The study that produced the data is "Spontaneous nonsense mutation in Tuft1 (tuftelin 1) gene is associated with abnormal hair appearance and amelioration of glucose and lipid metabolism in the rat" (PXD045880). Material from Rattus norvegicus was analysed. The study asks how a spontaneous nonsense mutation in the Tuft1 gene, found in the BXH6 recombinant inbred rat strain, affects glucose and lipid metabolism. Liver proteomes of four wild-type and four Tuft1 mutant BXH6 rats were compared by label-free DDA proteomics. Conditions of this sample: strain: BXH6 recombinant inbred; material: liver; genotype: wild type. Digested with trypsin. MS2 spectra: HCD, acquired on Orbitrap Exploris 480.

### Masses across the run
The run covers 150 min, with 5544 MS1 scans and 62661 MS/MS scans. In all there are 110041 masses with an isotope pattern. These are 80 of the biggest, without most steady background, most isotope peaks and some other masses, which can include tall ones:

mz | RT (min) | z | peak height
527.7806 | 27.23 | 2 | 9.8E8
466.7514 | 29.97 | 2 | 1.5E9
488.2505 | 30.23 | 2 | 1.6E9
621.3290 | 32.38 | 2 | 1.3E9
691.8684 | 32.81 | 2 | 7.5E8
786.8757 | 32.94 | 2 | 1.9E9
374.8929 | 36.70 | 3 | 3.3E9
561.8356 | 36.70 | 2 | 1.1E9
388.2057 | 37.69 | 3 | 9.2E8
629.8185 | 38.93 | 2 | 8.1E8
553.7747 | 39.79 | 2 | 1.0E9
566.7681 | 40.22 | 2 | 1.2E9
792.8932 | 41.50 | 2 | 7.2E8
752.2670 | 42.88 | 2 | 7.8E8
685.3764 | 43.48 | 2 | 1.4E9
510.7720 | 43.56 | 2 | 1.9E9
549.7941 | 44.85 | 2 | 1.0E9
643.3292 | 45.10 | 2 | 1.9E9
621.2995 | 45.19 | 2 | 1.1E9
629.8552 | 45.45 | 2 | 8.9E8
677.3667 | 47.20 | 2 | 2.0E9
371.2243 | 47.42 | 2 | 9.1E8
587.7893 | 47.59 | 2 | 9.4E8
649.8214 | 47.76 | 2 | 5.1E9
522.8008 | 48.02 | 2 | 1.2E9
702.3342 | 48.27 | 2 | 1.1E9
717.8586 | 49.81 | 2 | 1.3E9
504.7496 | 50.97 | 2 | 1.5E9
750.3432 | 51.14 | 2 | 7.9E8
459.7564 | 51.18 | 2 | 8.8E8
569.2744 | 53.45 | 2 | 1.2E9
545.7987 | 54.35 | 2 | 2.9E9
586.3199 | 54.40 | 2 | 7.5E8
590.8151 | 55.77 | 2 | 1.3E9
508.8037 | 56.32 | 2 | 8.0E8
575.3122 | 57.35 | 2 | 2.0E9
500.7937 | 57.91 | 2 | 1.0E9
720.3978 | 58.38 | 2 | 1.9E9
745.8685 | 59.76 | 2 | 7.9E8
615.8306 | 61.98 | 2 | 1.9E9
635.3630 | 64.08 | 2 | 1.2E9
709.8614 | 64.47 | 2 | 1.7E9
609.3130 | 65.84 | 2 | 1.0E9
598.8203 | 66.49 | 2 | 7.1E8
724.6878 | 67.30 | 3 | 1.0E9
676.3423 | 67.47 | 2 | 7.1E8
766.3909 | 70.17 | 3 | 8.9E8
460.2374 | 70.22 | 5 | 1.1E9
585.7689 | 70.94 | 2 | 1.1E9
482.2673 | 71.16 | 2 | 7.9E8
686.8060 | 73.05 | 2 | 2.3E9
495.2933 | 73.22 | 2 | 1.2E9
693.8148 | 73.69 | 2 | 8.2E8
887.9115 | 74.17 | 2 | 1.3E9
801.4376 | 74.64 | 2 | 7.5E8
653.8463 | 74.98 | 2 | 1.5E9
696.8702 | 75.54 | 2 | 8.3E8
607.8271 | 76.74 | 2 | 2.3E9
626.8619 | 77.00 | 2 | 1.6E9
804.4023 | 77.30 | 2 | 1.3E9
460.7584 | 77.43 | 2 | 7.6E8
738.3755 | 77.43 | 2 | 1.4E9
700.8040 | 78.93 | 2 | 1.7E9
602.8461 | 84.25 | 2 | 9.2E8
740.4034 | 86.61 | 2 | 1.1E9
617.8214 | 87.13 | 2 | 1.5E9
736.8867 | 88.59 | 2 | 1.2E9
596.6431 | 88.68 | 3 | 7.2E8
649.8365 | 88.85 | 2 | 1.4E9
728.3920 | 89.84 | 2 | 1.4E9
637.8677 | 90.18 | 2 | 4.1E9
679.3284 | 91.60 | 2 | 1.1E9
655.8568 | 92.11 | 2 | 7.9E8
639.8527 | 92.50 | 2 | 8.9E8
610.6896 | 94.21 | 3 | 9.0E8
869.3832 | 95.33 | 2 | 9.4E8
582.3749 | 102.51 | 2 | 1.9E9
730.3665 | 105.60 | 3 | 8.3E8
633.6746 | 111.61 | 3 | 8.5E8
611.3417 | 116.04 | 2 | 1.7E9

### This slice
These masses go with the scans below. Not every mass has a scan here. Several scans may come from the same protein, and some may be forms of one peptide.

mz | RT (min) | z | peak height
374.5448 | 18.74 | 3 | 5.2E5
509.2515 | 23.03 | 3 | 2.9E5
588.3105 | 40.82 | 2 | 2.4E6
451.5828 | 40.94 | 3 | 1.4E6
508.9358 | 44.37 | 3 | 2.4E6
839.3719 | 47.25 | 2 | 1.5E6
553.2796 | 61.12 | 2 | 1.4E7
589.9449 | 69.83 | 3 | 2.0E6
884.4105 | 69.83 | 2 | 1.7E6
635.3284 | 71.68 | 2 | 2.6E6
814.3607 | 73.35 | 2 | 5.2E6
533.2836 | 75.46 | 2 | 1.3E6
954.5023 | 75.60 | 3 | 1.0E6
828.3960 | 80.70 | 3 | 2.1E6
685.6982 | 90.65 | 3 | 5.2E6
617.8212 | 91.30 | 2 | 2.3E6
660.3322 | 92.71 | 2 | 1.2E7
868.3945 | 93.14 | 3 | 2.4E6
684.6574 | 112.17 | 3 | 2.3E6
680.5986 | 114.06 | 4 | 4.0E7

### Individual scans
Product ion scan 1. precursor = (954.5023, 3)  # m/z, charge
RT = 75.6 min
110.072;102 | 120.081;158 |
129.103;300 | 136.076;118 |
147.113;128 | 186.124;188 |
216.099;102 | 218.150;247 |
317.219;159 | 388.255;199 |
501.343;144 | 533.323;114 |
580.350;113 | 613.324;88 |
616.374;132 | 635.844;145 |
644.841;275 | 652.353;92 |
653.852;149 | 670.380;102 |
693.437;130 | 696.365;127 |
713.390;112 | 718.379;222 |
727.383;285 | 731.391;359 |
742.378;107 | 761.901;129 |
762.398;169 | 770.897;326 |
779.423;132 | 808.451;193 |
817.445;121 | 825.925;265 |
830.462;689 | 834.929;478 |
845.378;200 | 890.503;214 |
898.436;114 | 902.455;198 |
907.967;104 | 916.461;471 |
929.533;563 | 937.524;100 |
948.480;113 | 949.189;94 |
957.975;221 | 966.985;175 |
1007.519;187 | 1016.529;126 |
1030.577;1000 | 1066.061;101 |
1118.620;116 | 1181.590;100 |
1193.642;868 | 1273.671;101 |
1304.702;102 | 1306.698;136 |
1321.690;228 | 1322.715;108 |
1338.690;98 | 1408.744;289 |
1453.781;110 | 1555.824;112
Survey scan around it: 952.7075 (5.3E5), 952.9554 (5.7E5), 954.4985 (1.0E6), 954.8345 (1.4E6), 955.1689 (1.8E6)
Rank 1: GKPIHHFISTSTFSQYTVVDDIAVAK
Match probability: 99%
Protein: Alcohol dehydrogenase 1 (Adh1, P06757)
Marked peaks: 110.072 [H immonium], 120.081 [F immonium], 129.103 [y1-H2O], 136.076 [Y immonium], 147.113 [y1], 186.124 [b2], 216.099 [internal-SQ], 218.150 [y2], 317.219 [y3], 388.255 [y4], 501.343 [y5], 533.323 [b5], 616.374 [y6], 644.841 [b12-H2O^2+], 652.353 [y12-H2O^2+], 653.852 [b12^2+], 670.380 [b6], 696.365 [y13-NH3^2+], 713.390 [y7-H2O], 718.379 [b13-H2O^2+], 727.383 [b13^2+], 731.391 [y7], 761.901 [b14-H2O^2+], 762.398 [b14-NH3^2+], 770.897 [b14^2+], 817.445 [b7], 825.925 [b15-H2O^2+], 830.462 [y8], 834.929 [b15^2+], 916.461 [b16^2+], 929.533 [y9], 948.480 [precursor-H2O^3+], 957.975 [b17-H2O^2+], 966.985 [b17^2+], 1007.519 [b18-H2O^2+], 1016.529 [b18^2+], 1030.577 [y10], 1066.061 [b19^2+], 1118.620 [b10], 1193.642 [y11], 1306.698 [b12], 1321.690 [y12], 1338.690 [y24^2+], 1408.744 [y13], 1453.781 [b13], 1555.824 [y14]

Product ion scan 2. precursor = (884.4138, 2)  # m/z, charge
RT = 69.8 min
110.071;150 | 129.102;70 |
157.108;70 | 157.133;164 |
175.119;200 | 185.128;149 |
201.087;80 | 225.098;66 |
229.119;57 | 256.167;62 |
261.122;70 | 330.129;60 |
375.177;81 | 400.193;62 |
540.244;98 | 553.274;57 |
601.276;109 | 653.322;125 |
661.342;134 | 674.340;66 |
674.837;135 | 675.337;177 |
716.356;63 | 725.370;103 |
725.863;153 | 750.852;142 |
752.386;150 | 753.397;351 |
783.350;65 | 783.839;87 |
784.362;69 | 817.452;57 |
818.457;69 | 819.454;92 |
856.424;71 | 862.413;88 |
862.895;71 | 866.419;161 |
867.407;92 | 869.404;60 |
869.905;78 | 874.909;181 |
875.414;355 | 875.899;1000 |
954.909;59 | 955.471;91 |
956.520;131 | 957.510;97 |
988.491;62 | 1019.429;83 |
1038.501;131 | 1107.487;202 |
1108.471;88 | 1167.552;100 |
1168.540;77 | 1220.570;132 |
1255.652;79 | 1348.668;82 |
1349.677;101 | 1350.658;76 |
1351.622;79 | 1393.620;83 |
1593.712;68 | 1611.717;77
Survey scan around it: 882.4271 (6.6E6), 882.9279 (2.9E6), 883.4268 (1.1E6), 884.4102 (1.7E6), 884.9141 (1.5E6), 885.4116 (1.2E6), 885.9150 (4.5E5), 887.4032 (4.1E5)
Rank 1: RMSPEEFTEIMNQR
Match probability: 99%
Protein: Hydroxymethylglutaryl-CoA synthase, mitochondrial (Hmgcs2, P22791)
Marked peaks: 157.108 [y1-H2O], 175.119 [y1], 375.177 [b3], 400.193 [y3-NH3], 601.276 [b5], 661.342 [y5], 875.414 [precursor-H2O^2+], 875.899 [precursor-NH3^2+], 1038.501 [y8], 1107.487 [b9], 1167.552 [y9], 1220.570 [b10], 1351.622 [b11], 1393.620 [y11], 1593.712 [b13], 1611.717 [y13]

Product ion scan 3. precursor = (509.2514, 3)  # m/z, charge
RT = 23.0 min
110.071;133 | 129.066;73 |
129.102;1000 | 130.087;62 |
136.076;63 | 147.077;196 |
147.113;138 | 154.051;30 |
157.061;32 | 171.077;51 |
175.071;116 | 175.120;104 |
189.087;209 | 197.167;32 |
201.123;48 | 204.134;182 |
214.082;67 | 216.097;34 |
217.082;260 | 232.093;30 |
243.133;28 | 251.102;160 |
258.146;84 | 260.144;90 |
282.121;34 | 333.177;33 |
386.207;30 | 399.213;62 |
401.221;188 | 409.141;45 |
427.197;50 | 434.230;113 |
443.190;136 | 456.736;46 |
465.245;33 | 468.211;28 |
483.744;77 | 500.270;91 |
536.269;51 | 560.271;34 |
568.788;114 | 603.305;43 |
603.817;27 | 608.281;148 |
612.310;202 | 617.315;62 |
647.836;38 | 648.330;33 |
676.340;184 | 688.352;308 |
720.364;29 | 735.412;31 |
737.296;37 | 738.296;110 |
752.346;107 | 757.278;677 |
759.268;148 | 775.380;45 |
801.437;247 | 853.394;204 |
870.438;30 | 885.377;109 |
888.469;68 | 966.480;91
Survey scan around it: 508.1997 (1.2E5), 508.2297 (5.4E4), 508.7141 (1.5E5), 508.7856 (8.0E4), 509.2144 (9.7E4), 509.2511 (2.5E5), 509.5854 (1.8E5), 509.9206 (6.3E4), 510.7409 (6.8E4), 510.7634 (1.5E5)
Rank 1: SSGASGLLTSEHHSR
Match probability: 99%
Protein: cGMP-inhibited 3',5'-cyclic phosphodiesterase 3B (Pde3b, Q63085)
Marked peaks: 110.071 [H immonium], 147.077 [a2], 157.061 [b2-H2O], 175.071 [b2], 175.120 [y1], 214.082 [b3-H2O], 216.097 [internal-SGA], 232.093 [b3], 258.146 [internal-SGL], 399.213 [y3], 427.197 [y7^2+], 483.744 [y8^2+], 536.269 [y4], 560.271 [b7], 568.788 [y10^2+], 603.305 [y11-H2O^2+], 612.310 [y11^2+], 647.836 [y12^2+], 676.340 [y13^2+], 752.346 [y6], 853.394 [y7], 966.480 [y8]

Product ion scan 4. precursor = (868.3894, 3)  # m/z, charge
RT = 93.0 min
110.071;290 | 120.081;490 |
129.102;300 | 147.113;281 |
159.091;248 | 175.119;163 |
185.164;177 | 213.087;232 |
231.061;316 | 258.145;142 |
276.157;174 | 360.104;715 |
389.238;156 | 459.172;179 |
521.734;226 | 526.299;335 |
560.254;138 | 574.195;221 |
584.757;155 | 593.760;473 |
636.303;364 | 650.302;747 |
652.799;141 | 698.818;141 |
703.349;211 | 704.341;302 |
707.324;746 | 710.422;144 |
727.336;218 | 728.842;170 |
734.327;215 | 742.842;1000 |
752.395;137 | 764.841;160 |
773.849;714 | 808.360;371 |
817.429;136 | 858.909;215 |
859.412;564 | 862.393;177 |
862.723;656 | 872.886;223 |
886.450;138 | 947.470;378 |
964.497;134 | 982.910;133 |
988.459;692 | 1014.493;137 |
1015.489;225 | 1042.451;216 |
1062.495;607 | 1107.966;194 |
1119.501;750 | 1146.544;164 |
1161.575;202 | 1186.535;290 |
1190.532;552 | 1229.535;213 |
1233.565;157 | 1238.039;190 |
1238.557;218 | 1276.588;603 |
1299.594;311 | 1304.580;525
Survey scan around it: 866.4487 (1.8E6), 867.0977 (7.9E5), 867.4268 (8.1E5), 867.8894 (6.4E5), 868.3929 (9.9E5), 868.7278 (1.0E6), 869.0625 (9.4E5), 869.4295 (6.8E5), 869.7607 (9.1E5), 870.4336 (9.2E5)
Rank 1: KPDRDDWESGLNAMEC[+45.9877]ALHLEK
Match probability: 90%
Protein: a variant or close relative of Ferritin heavy chain (Fth1, P19132)
Marked peaks: 110.071 [H immonium], 129.102 [y1-H2O], 147.113 [y1], 159.091 [W immonium], 213.087 [internal-PD], 231.061 [internal-DD], 258.145 [y2-H2O], 276.157 [y2], 389.238 [y3], 521.734 [b8^2+], 526.299 [y4], 560.254 [y9^2+], 584.757 [b10-H2O^2+], 593.760 [b10^2+], 650.302 [b11^2+], 652.799 [y11^2+], 698.818 [b12-NH3^2+], 707.324 [b12^2+], 710.422 [y6], 727.336 [b6], 728.842 [y13-H2O^2+], 734.327 [b13-NH3^2+], 742.842 [b13^2+], 808.360 [b14^2+], 859.412 [y7], 862.393 [precursor-H2O^3+], 862.723 [precursor-NH3^3+], 872.886 [b15^2+], 982.910 [b17^2+], 988.459 [y8], 1042.451 [b8], 1107.966 [b19^2+], 1119.501 [y9], 1190.532 [y10], 1229.535 [y21-NH3^2+], 1238.039 [y21^2+], 1299.594 [b11], 1304.580 [y11]

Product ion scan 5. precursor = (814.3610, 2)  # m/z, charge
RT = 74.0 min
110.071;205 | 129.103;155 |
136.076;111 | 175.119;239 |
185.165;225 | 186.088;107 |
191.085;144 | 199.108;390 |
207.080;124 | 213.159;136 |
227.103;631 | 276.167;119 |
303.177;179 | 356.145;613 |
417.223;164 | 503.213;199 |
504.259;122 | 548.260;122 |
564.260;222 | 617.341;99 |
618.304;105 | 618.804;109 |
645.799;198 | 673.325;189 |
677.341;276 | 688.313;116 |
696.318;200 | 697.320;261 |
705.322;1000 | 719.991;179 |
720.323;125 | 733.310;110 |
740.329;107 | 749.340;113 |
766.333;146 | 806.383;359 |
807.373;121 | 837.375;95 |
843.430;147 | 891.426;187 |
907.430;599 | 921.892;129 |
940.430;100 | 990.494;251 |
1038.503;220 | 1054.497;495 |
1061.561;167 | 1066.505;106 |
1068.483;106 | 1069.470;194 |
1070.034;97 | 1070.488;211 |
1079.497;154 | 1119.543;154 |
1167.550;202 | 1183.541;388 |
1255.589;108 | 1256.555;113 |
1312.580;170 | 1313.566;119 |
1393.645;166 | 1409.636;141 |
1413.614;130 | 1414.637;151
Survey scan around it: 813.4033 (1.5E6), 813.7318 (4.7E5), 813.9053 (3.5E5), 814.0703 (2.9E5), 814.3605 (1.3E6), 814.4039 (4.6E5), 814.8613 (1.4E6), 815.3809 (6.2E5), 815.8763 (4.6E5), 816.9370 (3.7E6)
Rank 1: MSPEEFTEIM[+15.9949]NQR
Match probability: 99%
Protein: Hydroxymethylglutaryl-CoA synthase, mitochondrial (Hmgcs2, P22791)
Marked peaks: 175.119 [y1], 191.085 [a2], 303.177 [y2], 356.145 [internal-PEE], 417.223 [y3], 503.213 [internal-PEEF], 564.260 [y4], 673.325 [y11-CH4SO^2+], 677.341 [y5], 696.318 [y11-H2O^2+], 705.322 [y11^2+], 740.329 [y12-NH3^2+], 806.383 [y6], 843.430 [y7-CH4SO], 907.430 [y7], 990.494 [y8-CH4SO], 1054.497 [y8], 1119.543 [y9-CH4SO], 1183.541 [y9], 1312.580 [y10], 1409.636 [y11]

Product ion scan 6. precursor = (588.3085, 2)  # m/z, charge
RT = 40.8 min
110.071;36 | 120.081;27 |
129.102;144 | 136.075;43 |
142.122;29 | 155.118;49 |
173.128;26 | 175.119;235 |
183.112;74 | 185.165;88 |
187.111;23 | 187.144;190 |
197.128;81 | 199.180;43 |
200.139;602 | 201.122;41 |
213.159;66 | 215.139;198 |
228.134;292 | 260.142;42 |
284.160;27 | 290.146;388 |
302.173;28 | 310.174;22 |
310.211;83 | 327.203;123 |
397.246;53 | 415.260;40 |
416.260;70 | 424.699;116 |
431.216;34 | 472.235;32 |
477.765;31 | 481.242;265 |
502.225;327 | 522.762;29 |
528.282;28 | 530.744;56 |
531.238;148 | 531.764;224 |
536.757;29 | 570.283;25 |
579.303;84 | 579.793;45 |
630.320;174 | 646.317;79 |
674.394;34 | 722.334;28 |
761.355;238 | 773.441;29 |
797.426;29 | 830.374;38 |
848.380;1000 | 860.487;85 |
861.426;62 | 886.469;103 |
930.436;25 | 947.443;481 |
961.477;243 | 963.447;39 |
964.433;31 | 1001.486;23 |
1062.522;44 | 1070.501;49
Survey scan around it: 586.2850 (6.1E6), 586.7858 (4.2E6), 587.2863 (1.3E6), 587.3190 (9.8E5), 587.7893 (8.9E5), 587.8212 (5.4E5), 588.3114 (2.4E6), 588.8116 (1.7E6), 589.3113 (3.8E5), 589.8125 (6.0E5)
Rank 1: LTLSMKPDDR
Match probability: 99%
Protein: Presequence protease, mitochondrial (Pitrm1, A0A0G2K6D5)
Marked peaks: 173.128 [internal-LS-CO], 175.119 [y1], 183.112 [internal-LS-H2O], 187.144 [a2], 197.128 [b2-H2O], 201.122 [internal-LS], 215.139 [b2], 260.142 [internal-MK], 284.160 [internal-TLS-H2O], 290.146 [y2], 302.173 [internal-TLS], 310.211 [b3-H2O], 397.246 [b4-H2O], 424.699 [y7^2+], 472.235 [y8-H2O^2+], 481.242 [y8^2+], 502.225 [y4], 522.762 [y9-H2O^2+], 528.282 [b5-H2O], 531.764 [y9^2+], 579.303 [precursor-H2O^2+], 579.793 [precursor-NH3^2+], 630.320 [y5], 674.394 [b6], 761.355 [y6], 830.374 [y7-H2O], 886.469 [b8], 961.477 [y8], 1001.486 [b9], 1062.522 [y9]

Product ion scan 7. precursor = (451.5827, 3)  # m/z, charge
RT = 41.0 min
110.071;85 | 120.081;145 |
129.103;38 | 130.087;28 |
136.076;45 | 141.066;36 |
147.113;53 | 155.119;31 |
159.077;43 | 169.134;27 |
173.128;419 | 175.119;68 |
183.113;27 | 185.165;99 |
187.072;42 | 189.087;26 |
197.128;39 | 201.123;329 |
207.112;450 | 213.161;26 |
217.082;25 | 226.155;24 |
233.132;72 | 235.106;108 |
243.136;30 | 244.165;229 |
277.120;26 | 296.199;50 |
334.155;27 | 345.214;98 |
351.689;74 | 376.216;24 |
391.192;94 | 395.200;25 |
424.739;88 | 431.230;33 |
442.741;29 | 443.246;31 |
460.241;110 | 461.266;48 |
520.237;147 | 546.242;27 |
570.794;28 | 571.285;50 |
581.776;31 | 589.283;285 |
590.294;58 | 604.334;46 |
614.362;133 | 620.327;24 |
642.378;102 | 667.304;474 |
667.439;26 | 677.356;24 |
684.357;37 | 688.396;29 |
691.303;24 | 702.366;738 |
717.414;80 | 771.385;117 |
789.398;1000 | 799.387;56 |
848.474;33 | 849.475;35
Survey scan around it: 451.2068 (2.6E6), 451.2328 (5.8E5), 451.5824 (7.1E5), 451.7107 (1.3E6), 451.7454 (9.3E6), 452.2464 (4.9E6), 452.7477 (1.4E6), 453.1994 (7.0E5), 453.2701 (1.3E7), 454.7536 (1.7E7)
Rank 1: IVYEPHPQLTR
Match probability: 90%
Protein: Autophagy related 2B (Atg2b, F1MAF8)
Marked peaks: 110.071 [H immonium], 136.076 [Y immonium], 175.119 [y1], 185.165 [a2], 213.161 [b2], 424.739 [y7^2+], 570.794 [y9^2+], 614.362 [y5], 620.327 [y10^2+], 848.474 [y7], 849.475 [y7 isotope]

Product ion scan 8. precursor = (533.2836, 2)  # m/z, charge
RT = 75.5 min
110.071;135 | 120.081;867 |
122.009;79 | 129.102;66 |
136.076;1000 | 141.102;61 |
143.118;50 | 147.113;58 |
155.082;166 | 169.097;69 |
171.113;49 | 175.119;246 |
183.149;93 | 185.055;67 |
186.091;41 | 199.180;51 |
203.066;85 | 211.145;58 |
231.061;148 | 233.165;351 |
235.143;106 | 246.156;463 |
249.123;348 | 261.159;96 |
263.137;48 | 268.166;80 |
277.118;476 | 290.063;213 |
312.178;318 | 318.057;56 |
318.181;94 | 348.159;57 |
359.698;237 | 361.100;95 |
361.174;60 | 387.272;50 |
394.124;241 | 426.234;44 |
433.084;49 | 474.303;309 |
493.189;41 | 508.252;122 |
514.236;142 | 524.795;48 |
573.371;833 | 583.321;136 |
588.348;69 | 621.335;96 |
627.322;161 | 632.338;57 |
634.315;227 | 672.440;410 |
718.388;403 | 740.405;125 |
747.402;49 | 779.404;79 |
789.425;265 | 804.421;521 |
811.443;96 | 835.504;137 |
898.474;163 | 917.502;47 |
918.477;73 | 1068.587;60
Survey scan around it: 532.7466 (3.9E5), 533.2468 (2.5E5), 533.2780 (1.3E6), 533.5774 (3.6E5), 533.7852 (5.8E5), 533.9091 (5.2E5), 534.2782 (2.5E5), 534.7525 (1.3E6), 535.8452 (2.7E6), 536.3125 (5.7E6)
Rank 1: DDYVVSLVR
Match probability: 99%
Protein: Mitochondrial ribosomal protein L39 (Mrpl39, A0A8I6A9P7)
Marked peaks: 136.076 [Y immonium], 175.119 [y1], 203.066 [a2], 231.061 [b2], 387.272 [y3], 394.124 [b3], 474.303 [y4], 493.189 [b4], 573.371 [y5], 672.440 [y6], 835.504 [y7]

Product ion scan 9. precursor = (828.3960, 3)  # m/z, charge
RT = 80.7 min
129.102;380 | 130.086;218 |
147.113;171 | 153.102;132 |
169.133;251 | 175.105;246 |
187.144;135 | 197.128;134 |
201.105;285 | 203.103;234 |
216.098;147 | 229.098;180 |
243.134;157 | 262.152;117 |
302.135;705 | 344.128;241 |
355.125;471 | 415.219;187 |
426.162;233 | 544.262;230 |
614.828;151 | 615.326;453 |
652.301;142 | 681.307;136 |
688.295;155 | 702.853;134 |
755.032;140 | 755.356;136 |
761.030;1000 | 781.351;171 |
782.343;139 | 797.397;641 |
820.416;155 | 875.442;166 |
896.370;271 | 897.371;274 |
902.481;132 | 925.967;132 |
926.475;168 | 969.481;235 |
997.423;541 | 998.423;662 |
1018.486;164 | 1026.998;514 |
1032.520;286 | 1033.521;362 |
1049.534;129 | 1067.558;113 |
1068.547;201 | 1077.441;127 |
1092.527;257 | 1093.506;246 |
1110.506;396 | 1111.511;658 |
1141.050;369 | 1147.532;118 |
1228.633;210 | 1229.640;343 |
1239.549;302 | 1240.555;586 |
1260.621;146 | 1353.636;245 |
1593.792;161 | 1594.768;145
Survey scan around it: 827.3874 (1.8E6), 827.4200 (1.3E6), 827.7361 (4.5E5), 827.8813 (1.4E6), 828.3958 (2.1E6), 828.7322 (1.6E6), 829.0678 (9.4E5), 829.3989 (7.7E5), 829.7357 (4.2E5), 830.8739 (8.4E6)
Rank 1: TTPMDSTGVPHVLEHTVLC[+45.9877]GSQK
Match probability: 99%
Protein: Presequence protease, mitochondrial (Pitrm1, A0A0G2K6D5)
Marked peaks: 129.102 [y1-H2O], 130.086 [y1-NH3], 147.113 [y1], 175.105 [a2], 203.103 [b2], 344.128 [internal-PMD], 681.307 [y6], 761.030 [y21^3+], 797.397 [y14^2+], 875.442 [y16^2+], 925.967 [y17^2+], 926.475 [y17^2+ isotope], 969.481 [y18^2+], 1018.486 [y9], 1026.998 [y19^2+], 1092.527 [y20^2+], 1141.050 [y21^2+], 1147.532 [y10], 1260.621 [y11], 1593.792 [y14]

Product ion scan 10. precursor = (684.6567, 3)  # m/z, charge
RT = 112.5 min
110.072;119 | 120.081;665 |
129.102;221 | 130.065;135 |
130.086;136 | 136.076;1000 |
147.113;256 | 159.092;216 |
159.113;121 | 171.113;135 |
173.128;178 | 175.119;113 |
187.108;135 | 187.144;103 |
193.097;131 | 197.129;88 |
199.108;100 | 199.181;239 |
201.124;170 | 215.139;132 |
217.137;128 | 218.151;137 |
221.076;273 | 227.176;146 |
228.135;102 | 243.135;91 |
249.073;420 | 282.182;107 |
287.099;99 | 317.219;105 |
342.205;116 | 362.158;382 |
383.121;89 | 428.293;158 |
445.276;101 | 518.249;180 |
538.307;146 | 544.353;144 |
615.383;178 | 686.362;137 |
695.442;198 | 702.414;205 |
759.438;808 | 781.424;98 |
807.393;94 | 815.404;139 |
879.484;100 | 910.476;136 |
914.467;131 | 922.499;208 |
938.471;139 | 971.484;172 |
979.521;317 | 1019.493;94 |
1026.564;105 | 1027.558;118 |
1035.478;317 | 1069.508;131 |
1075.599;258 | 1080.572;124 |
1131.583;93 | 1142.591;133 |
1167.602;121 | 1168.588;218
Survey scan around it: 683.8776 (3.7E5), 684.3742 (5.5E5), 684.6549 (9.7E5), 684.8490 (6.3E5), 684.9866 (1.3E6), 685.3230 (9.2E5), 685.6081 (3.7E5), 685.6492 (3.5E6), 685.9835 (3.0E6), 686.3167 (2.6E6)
Rank 1: VC[+45.9877]LIGC[+45.9877]GFSTGYGSAVQVAK
Match probability: 99%
Protein: Alcohol dehydrogenase 1 (Adh1, P06757)
Marked peaks: 120.081 [F immonium], 129.102 [y1-H2O], 130.086 [y1-NH3], 136.076 [Y immonium], 147.113 [y1], 159.113 [y3^2+], 171.113 [internal-IG], 199.181 [internal-LI-CO], 201.124 [y2-NH3], 218.151 [y2], 221.076 [a2], 227.176 [internal-LI], 228.135 [internal-VQ], 249.073 [b2], 317.219 [y3], 362.158 [b3], 445.276 [y4], 544.353 [y5], 615.383 [y6], 702.414 [y7], 759.438 [y8], 922.499 [y9], 979.521 [y10], 1080.572 [y11], 1167.602 [y12]

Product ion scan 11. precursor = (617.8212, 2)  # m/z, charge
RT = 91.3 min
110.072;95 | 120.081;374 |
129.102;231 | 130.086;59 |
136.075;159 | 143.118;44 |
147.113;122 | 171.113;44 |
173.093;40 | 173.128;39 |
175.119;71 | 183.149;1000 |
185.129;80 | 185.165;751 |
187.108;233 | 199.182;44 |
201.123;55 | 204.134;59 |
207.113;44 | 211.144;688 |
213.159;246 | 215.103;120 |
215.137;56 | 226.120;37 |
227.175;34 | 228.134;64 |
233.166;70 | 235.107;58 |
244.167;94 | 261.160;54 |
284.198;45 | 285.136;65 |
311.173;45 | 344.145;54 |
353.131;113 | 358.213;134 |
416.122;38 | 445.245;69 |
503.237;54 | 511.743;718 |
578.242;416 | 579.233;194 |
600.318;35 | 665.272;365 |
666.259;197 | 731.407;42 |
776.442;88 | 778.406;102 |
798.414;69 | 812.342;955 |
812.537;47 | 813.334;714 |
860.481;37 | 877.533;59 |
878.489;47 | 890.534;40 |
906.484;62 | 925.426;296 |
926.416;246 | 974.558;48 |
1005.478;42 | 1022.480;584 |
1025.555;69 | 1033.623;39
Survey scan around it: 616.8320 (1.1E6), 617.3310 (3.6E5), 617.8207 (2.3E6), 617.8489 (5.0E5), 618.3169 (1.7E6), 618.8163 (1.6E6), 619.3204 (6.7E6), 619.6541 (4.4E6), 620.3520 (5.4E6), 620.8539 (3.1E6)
Rank 1: VIPLFSPQC[+45.9877]GK
Match probability: 99%
Protein: Alcohol dehydrogenase 1 (Adh1, P06757)
Marked peaks: 120.081 [F immonium], 129.102 [y1-H2O], 130.086 [y1-NH3], 147.113 [y1], 183.149 [internal-IP-CO], 185.165 [a2], 187.108 [y2-NH3], 204.134 [y2], 207.113 [internal-FS-CO], 211.144 [internal-IP], 213.159 [b2], 226.120 [internal-PQ], 233.166 [internal-LF-CO], 235.107 [internal-FS], 261.160 [internal-LF], 353.131 [y3], 358.213 [internal-PLF], 445.245 [internal-PLFS], 511.743 [y9^2+], 578.242 [y5], 665.272 [y6], 812.342 [y7], 925.426 [y8], 1022.480 [y9]

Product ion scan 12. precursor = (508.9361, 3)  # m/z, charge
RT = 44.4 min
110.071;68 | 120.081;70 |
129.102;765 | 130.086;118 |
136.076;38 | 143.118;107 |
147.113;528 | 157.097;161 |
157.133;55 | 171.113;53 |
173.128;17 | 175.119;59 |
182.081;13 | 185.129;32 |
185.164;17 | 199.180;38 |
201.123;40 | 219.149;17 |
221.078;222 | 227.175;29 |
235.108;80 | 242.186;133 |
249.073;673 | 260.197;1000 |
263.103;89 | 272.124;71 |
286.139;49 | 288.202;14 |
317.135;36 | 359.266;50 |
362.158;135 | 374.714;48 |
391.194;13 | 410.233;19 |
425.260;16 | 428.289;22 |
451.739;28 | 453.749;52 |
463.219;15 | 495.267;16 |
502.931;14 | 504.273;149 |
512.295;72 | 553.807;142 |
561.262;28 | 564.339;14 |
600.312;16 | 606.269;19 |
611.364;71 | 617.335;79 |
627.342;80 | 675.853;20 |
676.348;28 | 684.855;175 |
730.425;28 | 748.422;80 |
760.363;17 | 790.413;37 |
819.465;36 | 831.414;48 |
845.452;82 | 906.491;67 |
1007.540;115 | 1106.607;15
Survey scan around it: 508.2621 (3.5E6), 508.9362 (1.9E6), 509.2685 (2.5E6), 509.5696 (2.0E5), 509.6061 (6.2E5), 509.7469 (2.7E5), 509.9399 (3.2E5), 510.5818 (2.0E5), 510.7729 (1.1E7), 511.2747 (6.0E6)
Rank 1: GVDFVTSAHVSHLR
Match probability: 99%
Protein: Transmembrane protein 53 (Tmem53, A0ABK0L8W6)
Marked peaks: 110.071 [H immonium], 120.081 [F immonium], 129.102 [a2], 157.097 [b2], 175.119 [y1], 272.124 [b3], 288.202 [y2], 374.714 [y6^2+], 410.233 [y7^2+], 425.260 [y3], 453.749 [y8^2+], 463.219 [internal-DFVT], 495.267 [y4-NH3], 502.931 [precursor-H2O^3+], 504.273 [y9^2+], 512.295 [y4], 553.807 [y10^2+], 611.364 [y5], 627.342 [y11^2+], 676.348 [y12-NH3^2+], 684.855 [y12^2+], 748.422 [y6], 819.465 [y7], 906.491 [y8], 1007.540 [y9], 1106.607 [y10]

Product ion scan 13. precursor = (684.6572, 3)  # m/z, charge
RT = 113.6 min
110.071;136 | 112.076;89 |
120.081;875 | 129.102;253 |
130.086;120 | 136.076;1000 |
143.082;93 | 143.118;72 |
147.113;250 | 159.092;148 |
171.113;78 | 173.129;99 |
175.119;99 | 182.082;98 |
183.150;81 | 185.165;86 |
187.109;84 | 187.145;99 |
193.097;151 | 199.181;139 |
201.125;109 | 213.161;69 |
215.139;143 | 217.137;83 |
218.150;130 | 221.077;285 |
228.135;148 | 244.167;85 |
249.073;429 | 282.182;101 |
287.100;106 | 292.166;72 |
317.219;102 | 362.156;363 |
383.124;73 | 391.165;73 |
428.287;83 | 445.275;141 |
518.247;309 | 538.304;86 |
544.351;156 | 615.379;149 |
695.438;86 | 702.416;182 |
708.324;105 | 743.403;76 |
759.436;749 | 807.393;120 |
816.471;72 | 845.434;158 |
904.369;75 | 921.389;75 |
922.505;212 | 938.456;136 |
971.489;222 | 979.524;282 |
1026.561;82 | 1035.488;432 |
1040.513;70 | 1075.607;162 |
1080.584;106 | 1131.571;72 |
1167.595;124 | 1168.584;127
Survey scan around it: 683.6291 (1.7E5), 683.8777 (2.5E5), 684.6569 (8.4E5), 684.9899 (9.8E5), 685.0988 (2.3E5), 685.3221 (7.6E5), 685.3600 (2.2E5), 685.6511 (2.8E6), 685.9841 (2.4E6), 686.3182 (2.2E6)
The same precursor as scan 10. The peaks in common include scan 10's y5, y6, y7, y8, y9, y10, y11 and y12.
Rank 1: VC[+45.9877]LIGC[+45.9877]GFSTGYGSAVQVAK
Match probability: 99%
Protein: Alcohol dehydrogenase 1 (Adh1, P06757)
Marked peaks: 120.081 [F immonium], 129.102 [y1-H2O], 130.086 [y1-NH3], 136.076 [Y immonium], 143.118 [internal-IG-CO], 147.113 [y1], 171.113 [internal-IG], 201.125 [y2-NH3], 218.150 [y2], 221.077 [a2], 228.135 [internal-VQ], 249.073 [b2], 317.219 [y3], 362.156 [b3], 445.275 [y4], 544.351 [y5], 615.379 [y6], 702.416 [y7], 759.436 [y8], 922.505 [y9], 979.524 [y10], 1080.584 [y11], 1167.595 [y12]

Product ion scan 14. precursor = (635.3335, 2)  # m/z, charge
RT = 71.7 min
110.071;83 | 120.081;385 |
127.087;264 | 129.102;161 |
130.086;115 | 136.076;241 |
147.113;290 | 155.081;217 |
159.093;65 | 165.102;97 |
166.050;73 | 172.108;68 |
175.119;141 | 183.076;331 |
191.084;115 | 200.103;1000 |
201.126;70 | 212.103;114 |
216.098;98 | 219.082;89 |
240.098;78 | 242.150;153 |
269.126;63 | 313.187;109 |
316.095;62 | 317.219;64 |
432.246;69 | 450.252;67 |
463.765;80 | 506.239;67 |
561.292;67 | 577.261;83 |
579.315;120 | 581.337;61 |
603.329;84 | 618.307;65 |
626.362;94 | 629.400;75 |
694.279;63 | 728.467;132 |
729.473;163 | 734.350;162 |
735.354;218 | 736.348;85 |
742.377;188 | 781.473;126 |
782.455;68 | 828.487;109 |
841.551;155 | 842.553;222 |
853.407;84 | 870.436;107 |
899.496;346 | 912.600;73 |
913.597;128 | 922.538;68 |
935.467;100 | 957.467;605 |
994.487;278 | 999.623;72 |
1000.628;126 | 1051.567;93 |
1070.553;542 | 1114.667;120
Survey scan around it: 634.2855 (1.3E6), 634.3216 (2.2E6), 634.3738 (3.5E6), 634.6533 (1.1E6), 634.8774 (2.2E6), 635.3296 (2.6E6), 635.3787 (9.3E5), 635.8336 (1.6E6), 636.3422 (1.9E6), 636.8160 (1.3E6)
Rank 1: AQLSQYFDAVK
Match probability: 90%
Protein: WW domain-binding protein 11 (Wbp11, Q5PQQ2)
Marked peaks: 120.081 [F immonium], 129.102 [y1-H2O], 130.086 [y1-NH3], 136.076 [Y immonium], 147.113 [y1], 172.108 [a2], 183.076 [b2-NH3], 200.103 [b2], 216.098 [internal-SQ], 242.150 [internal-QL], 313.187 [b3], 317.219 [y3], 432.246 [y4], 579.315 [y5], 742.377 [y6], 853.407 [y7-NH3], 870.436 [y7], 957.467 [y8], 1070.553 [y9]
Further peaks fit a co-eluting peptide: GPNSALVQQLIK/2 at m/z 634.37, with 155.081 [b2], 269.126 [b3], 629.400 [y5], 728.467 [y6], 841.551 [y7], 999.623 [y9]

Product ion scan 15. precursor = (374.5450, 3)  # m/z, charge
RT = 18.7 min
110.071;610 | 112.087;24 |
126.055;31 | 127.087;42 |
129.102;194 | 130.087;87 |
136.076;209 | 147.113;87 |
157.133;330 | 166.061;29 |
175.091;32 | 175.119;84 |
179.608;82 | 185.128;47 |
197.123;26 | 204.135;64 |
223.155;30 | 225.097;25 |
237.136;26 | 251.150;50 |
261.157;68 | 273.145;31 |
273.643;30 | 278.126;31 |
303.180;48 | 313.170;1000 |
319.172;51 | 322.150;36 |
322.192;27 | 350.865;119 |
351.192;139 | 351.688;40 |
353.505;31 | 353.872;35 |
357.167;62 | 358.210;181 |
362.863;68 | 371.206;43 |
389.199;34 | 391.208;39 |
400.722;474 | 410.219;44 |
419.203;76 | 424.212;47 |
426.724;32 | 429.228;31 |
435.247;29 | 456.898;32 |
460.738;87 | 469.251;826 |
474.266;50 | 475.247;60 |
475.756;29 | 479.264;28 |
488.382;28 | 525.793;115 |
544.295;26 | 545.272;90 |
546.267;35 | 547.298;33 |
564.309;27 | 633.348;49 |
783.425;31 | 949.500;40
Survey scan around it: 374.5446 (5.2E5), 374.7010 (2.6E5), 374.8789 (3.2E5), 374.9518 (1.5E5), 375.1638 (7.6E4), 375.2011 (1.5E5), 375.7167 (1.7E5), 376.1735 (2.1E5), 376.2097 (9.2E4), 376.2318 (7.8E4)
Rank 1: ALHVRPESGR
Match probability: 99%
Protein: Autophagy related 2B (Atg2b, F1MAF8)
Marked peaks: 110.071 [H immonium], 112.087 [R-NH3 immonium], 157.133 [a2], 175.119 [y1], 185.128 [b2], 223.155 [internal-LH-CO], 237.136 [internal-HV], 251.150 [internal-LH], 313.170 [y8^3+], 319.172 [y3], 322.192 [b3], 350.865 [y9^3+], 351.192 [y6^2+], 400.722 [y7^2+], 460.738 [y8-NH3^2+], 469.251 [y8^2+], 474.266 [b9^2+], 525.793 [y9^2+], 545.272 [y5], 783.425 [y7-NH3]

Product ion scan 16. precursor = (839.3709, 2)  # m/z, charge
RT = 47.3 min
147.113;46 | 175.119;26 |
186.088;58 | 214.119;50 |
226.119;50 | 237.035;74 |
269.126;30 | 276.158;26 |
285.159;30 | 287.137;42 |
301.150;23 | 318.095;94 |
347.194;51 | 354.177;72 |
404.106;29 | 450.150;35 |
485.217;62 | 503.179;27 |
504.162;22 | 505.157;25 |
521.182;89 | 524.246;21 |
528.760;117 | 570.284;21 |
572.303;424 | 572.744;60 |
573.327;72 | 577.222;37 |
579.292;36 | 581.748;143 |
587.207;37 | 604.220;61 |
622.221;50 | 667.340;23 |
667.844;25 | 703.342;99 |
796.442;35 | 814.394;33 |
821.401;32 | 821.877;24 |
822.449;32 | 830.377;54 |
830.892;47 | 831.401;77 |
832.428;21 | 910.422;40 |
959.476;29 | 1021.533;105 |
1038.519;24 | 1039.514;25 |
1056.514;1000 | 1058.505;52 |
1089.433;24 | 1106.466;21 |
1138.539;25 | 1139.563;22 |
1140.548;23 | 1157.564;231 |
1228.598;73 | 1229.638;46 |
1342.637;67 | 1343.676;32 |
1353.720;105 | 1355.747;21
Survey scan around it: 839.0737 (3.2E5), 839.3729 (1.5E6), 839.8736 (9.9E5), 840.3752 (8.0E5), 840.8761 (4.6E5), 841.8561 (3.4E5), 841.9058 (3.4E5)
Rank 1: C[+45.9877]SVNATPQQMPQAEK
Match probability: 99%
Protein: Presequence protease, mitochondrial (Pitrm1, A0A0G2K6D5)
Marked peaks: 147.113 [y1], 186.088 [internal-NA], 214.119 [internal-VN], 226.119 [internal-PQ], 237.035 [b2], 269.126 [internal-NAT-H2O], 276.158 [y2], 287.137 [internal-NAT], 301.150 [internal-SVN], 318.095 [b3-H2O], 347.194 [y3], 354.177 [internal-PQQ], 450.150 [b4], 485.217 [internal-PQQM], 503.179 [b5-H2O], 504.162 [b5-NH3], 521.182 [b5], 528.760 [y9^2+], 570.284 [y10-H2O^2+], 572.303 [y5], 579.292 [y10^2+], 604.220 [b6-H2O], 622.221 [b6], 703.342 [y6], 830.377 [precursor-H2O^2+], 831.401 [y7], 959.476 [y8], 1038.519 [y9-H2O], 1039.514 [y9-H2O isotope], 1056.514 [y9], 1089.433 [b10-NH3], 1139.563 [y10-H2O], 1140.548 [y10-NH3], 1157.564 [y10], 1228.598 [y11], 1342.637 [y12]

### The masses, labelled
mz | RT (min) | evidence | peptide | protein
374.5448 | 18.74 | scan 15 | ALHVRPESGR | Atg2b
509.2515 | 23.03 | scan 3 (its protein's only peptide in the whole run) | SSGASGLLTSEHHSR | Pde3b (rests on one peptide)
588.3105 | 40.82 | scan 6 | LTLSMKPDDR | Pitrm1
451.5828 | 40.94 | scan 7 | IVYEPHPQLTR | Atg2b
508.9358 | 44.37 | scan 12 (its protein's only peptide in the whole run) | GVDFVTSAHVSHLR | Tmem53 (rests on one peptide)
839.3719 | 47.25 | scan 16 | C[+45.9877]SVNATPQQMPQAEK | Pitrm1
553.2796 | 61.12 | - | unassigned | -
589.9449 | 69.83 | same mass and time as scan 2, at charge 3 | RMSPEEFTEIMNQR | Hmgcs2
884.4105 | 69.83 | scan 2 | RMSPEEFTEIMNQR | Hmgcs2
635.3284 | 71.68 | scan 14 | AQLSQYFDAVK | Wbp11
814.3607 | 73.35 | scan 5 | MSPEEFTEIM[+15.9949]NQR | Hmgcs2
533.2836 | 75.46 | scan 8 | DDYVVSLVR | Mrpl39
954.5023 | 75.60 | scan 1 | GKPIHHFISTSTFSQYTVVDDIAVAK | Adh1
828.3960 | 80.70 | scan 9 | TTPMDSTGVPHVLEHTVLC[+45.9877]GSQK | Pitrm1
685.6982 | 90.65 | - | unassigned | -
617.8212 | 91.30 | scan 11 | VIPLFSPQC[+45.9877]GK | Adh1
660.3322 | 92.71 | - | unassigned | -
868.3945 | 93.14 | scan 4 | KPDRDDWESGLNAMEC[+45.9877]ALHLEK | a variant or close relative of Fth1
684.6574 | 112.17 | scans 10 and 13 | VC[+45.9877]LIGC[+45.9877]GFSTGYGSAVQVAK | Adh1
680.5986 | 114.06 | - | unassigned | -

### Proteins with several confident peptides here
- Scans 1, 10, 11 and 13: 3 peptides of Alcohol dehydrogenase 1 (Adh1, P06757). These scans cover residues 90-100, 136-161 and 171-190 of its 376 residues.
- Scans 2 and 5: 2 peptides of Hydroxymethylglutaryl-CoA synthase, mitochondrial (Hmgcs2, P22791). These scans cover residues 454-467 of its 508 residues.
- Scans 6, 9 and 16: 3 peptides of Presequence protease, mitochondrial (Pitrm1, A0A0G2K6D5). These scans cover residues 93-115, 499-508 and 779-793 of its 1035 residues.
- Scans 7 and 15: 2 peptides of Autophagy related 2B (Atg2b, F1MAF8). These scans cover residues 262-272 and 1683-1692 of its 2076 residues.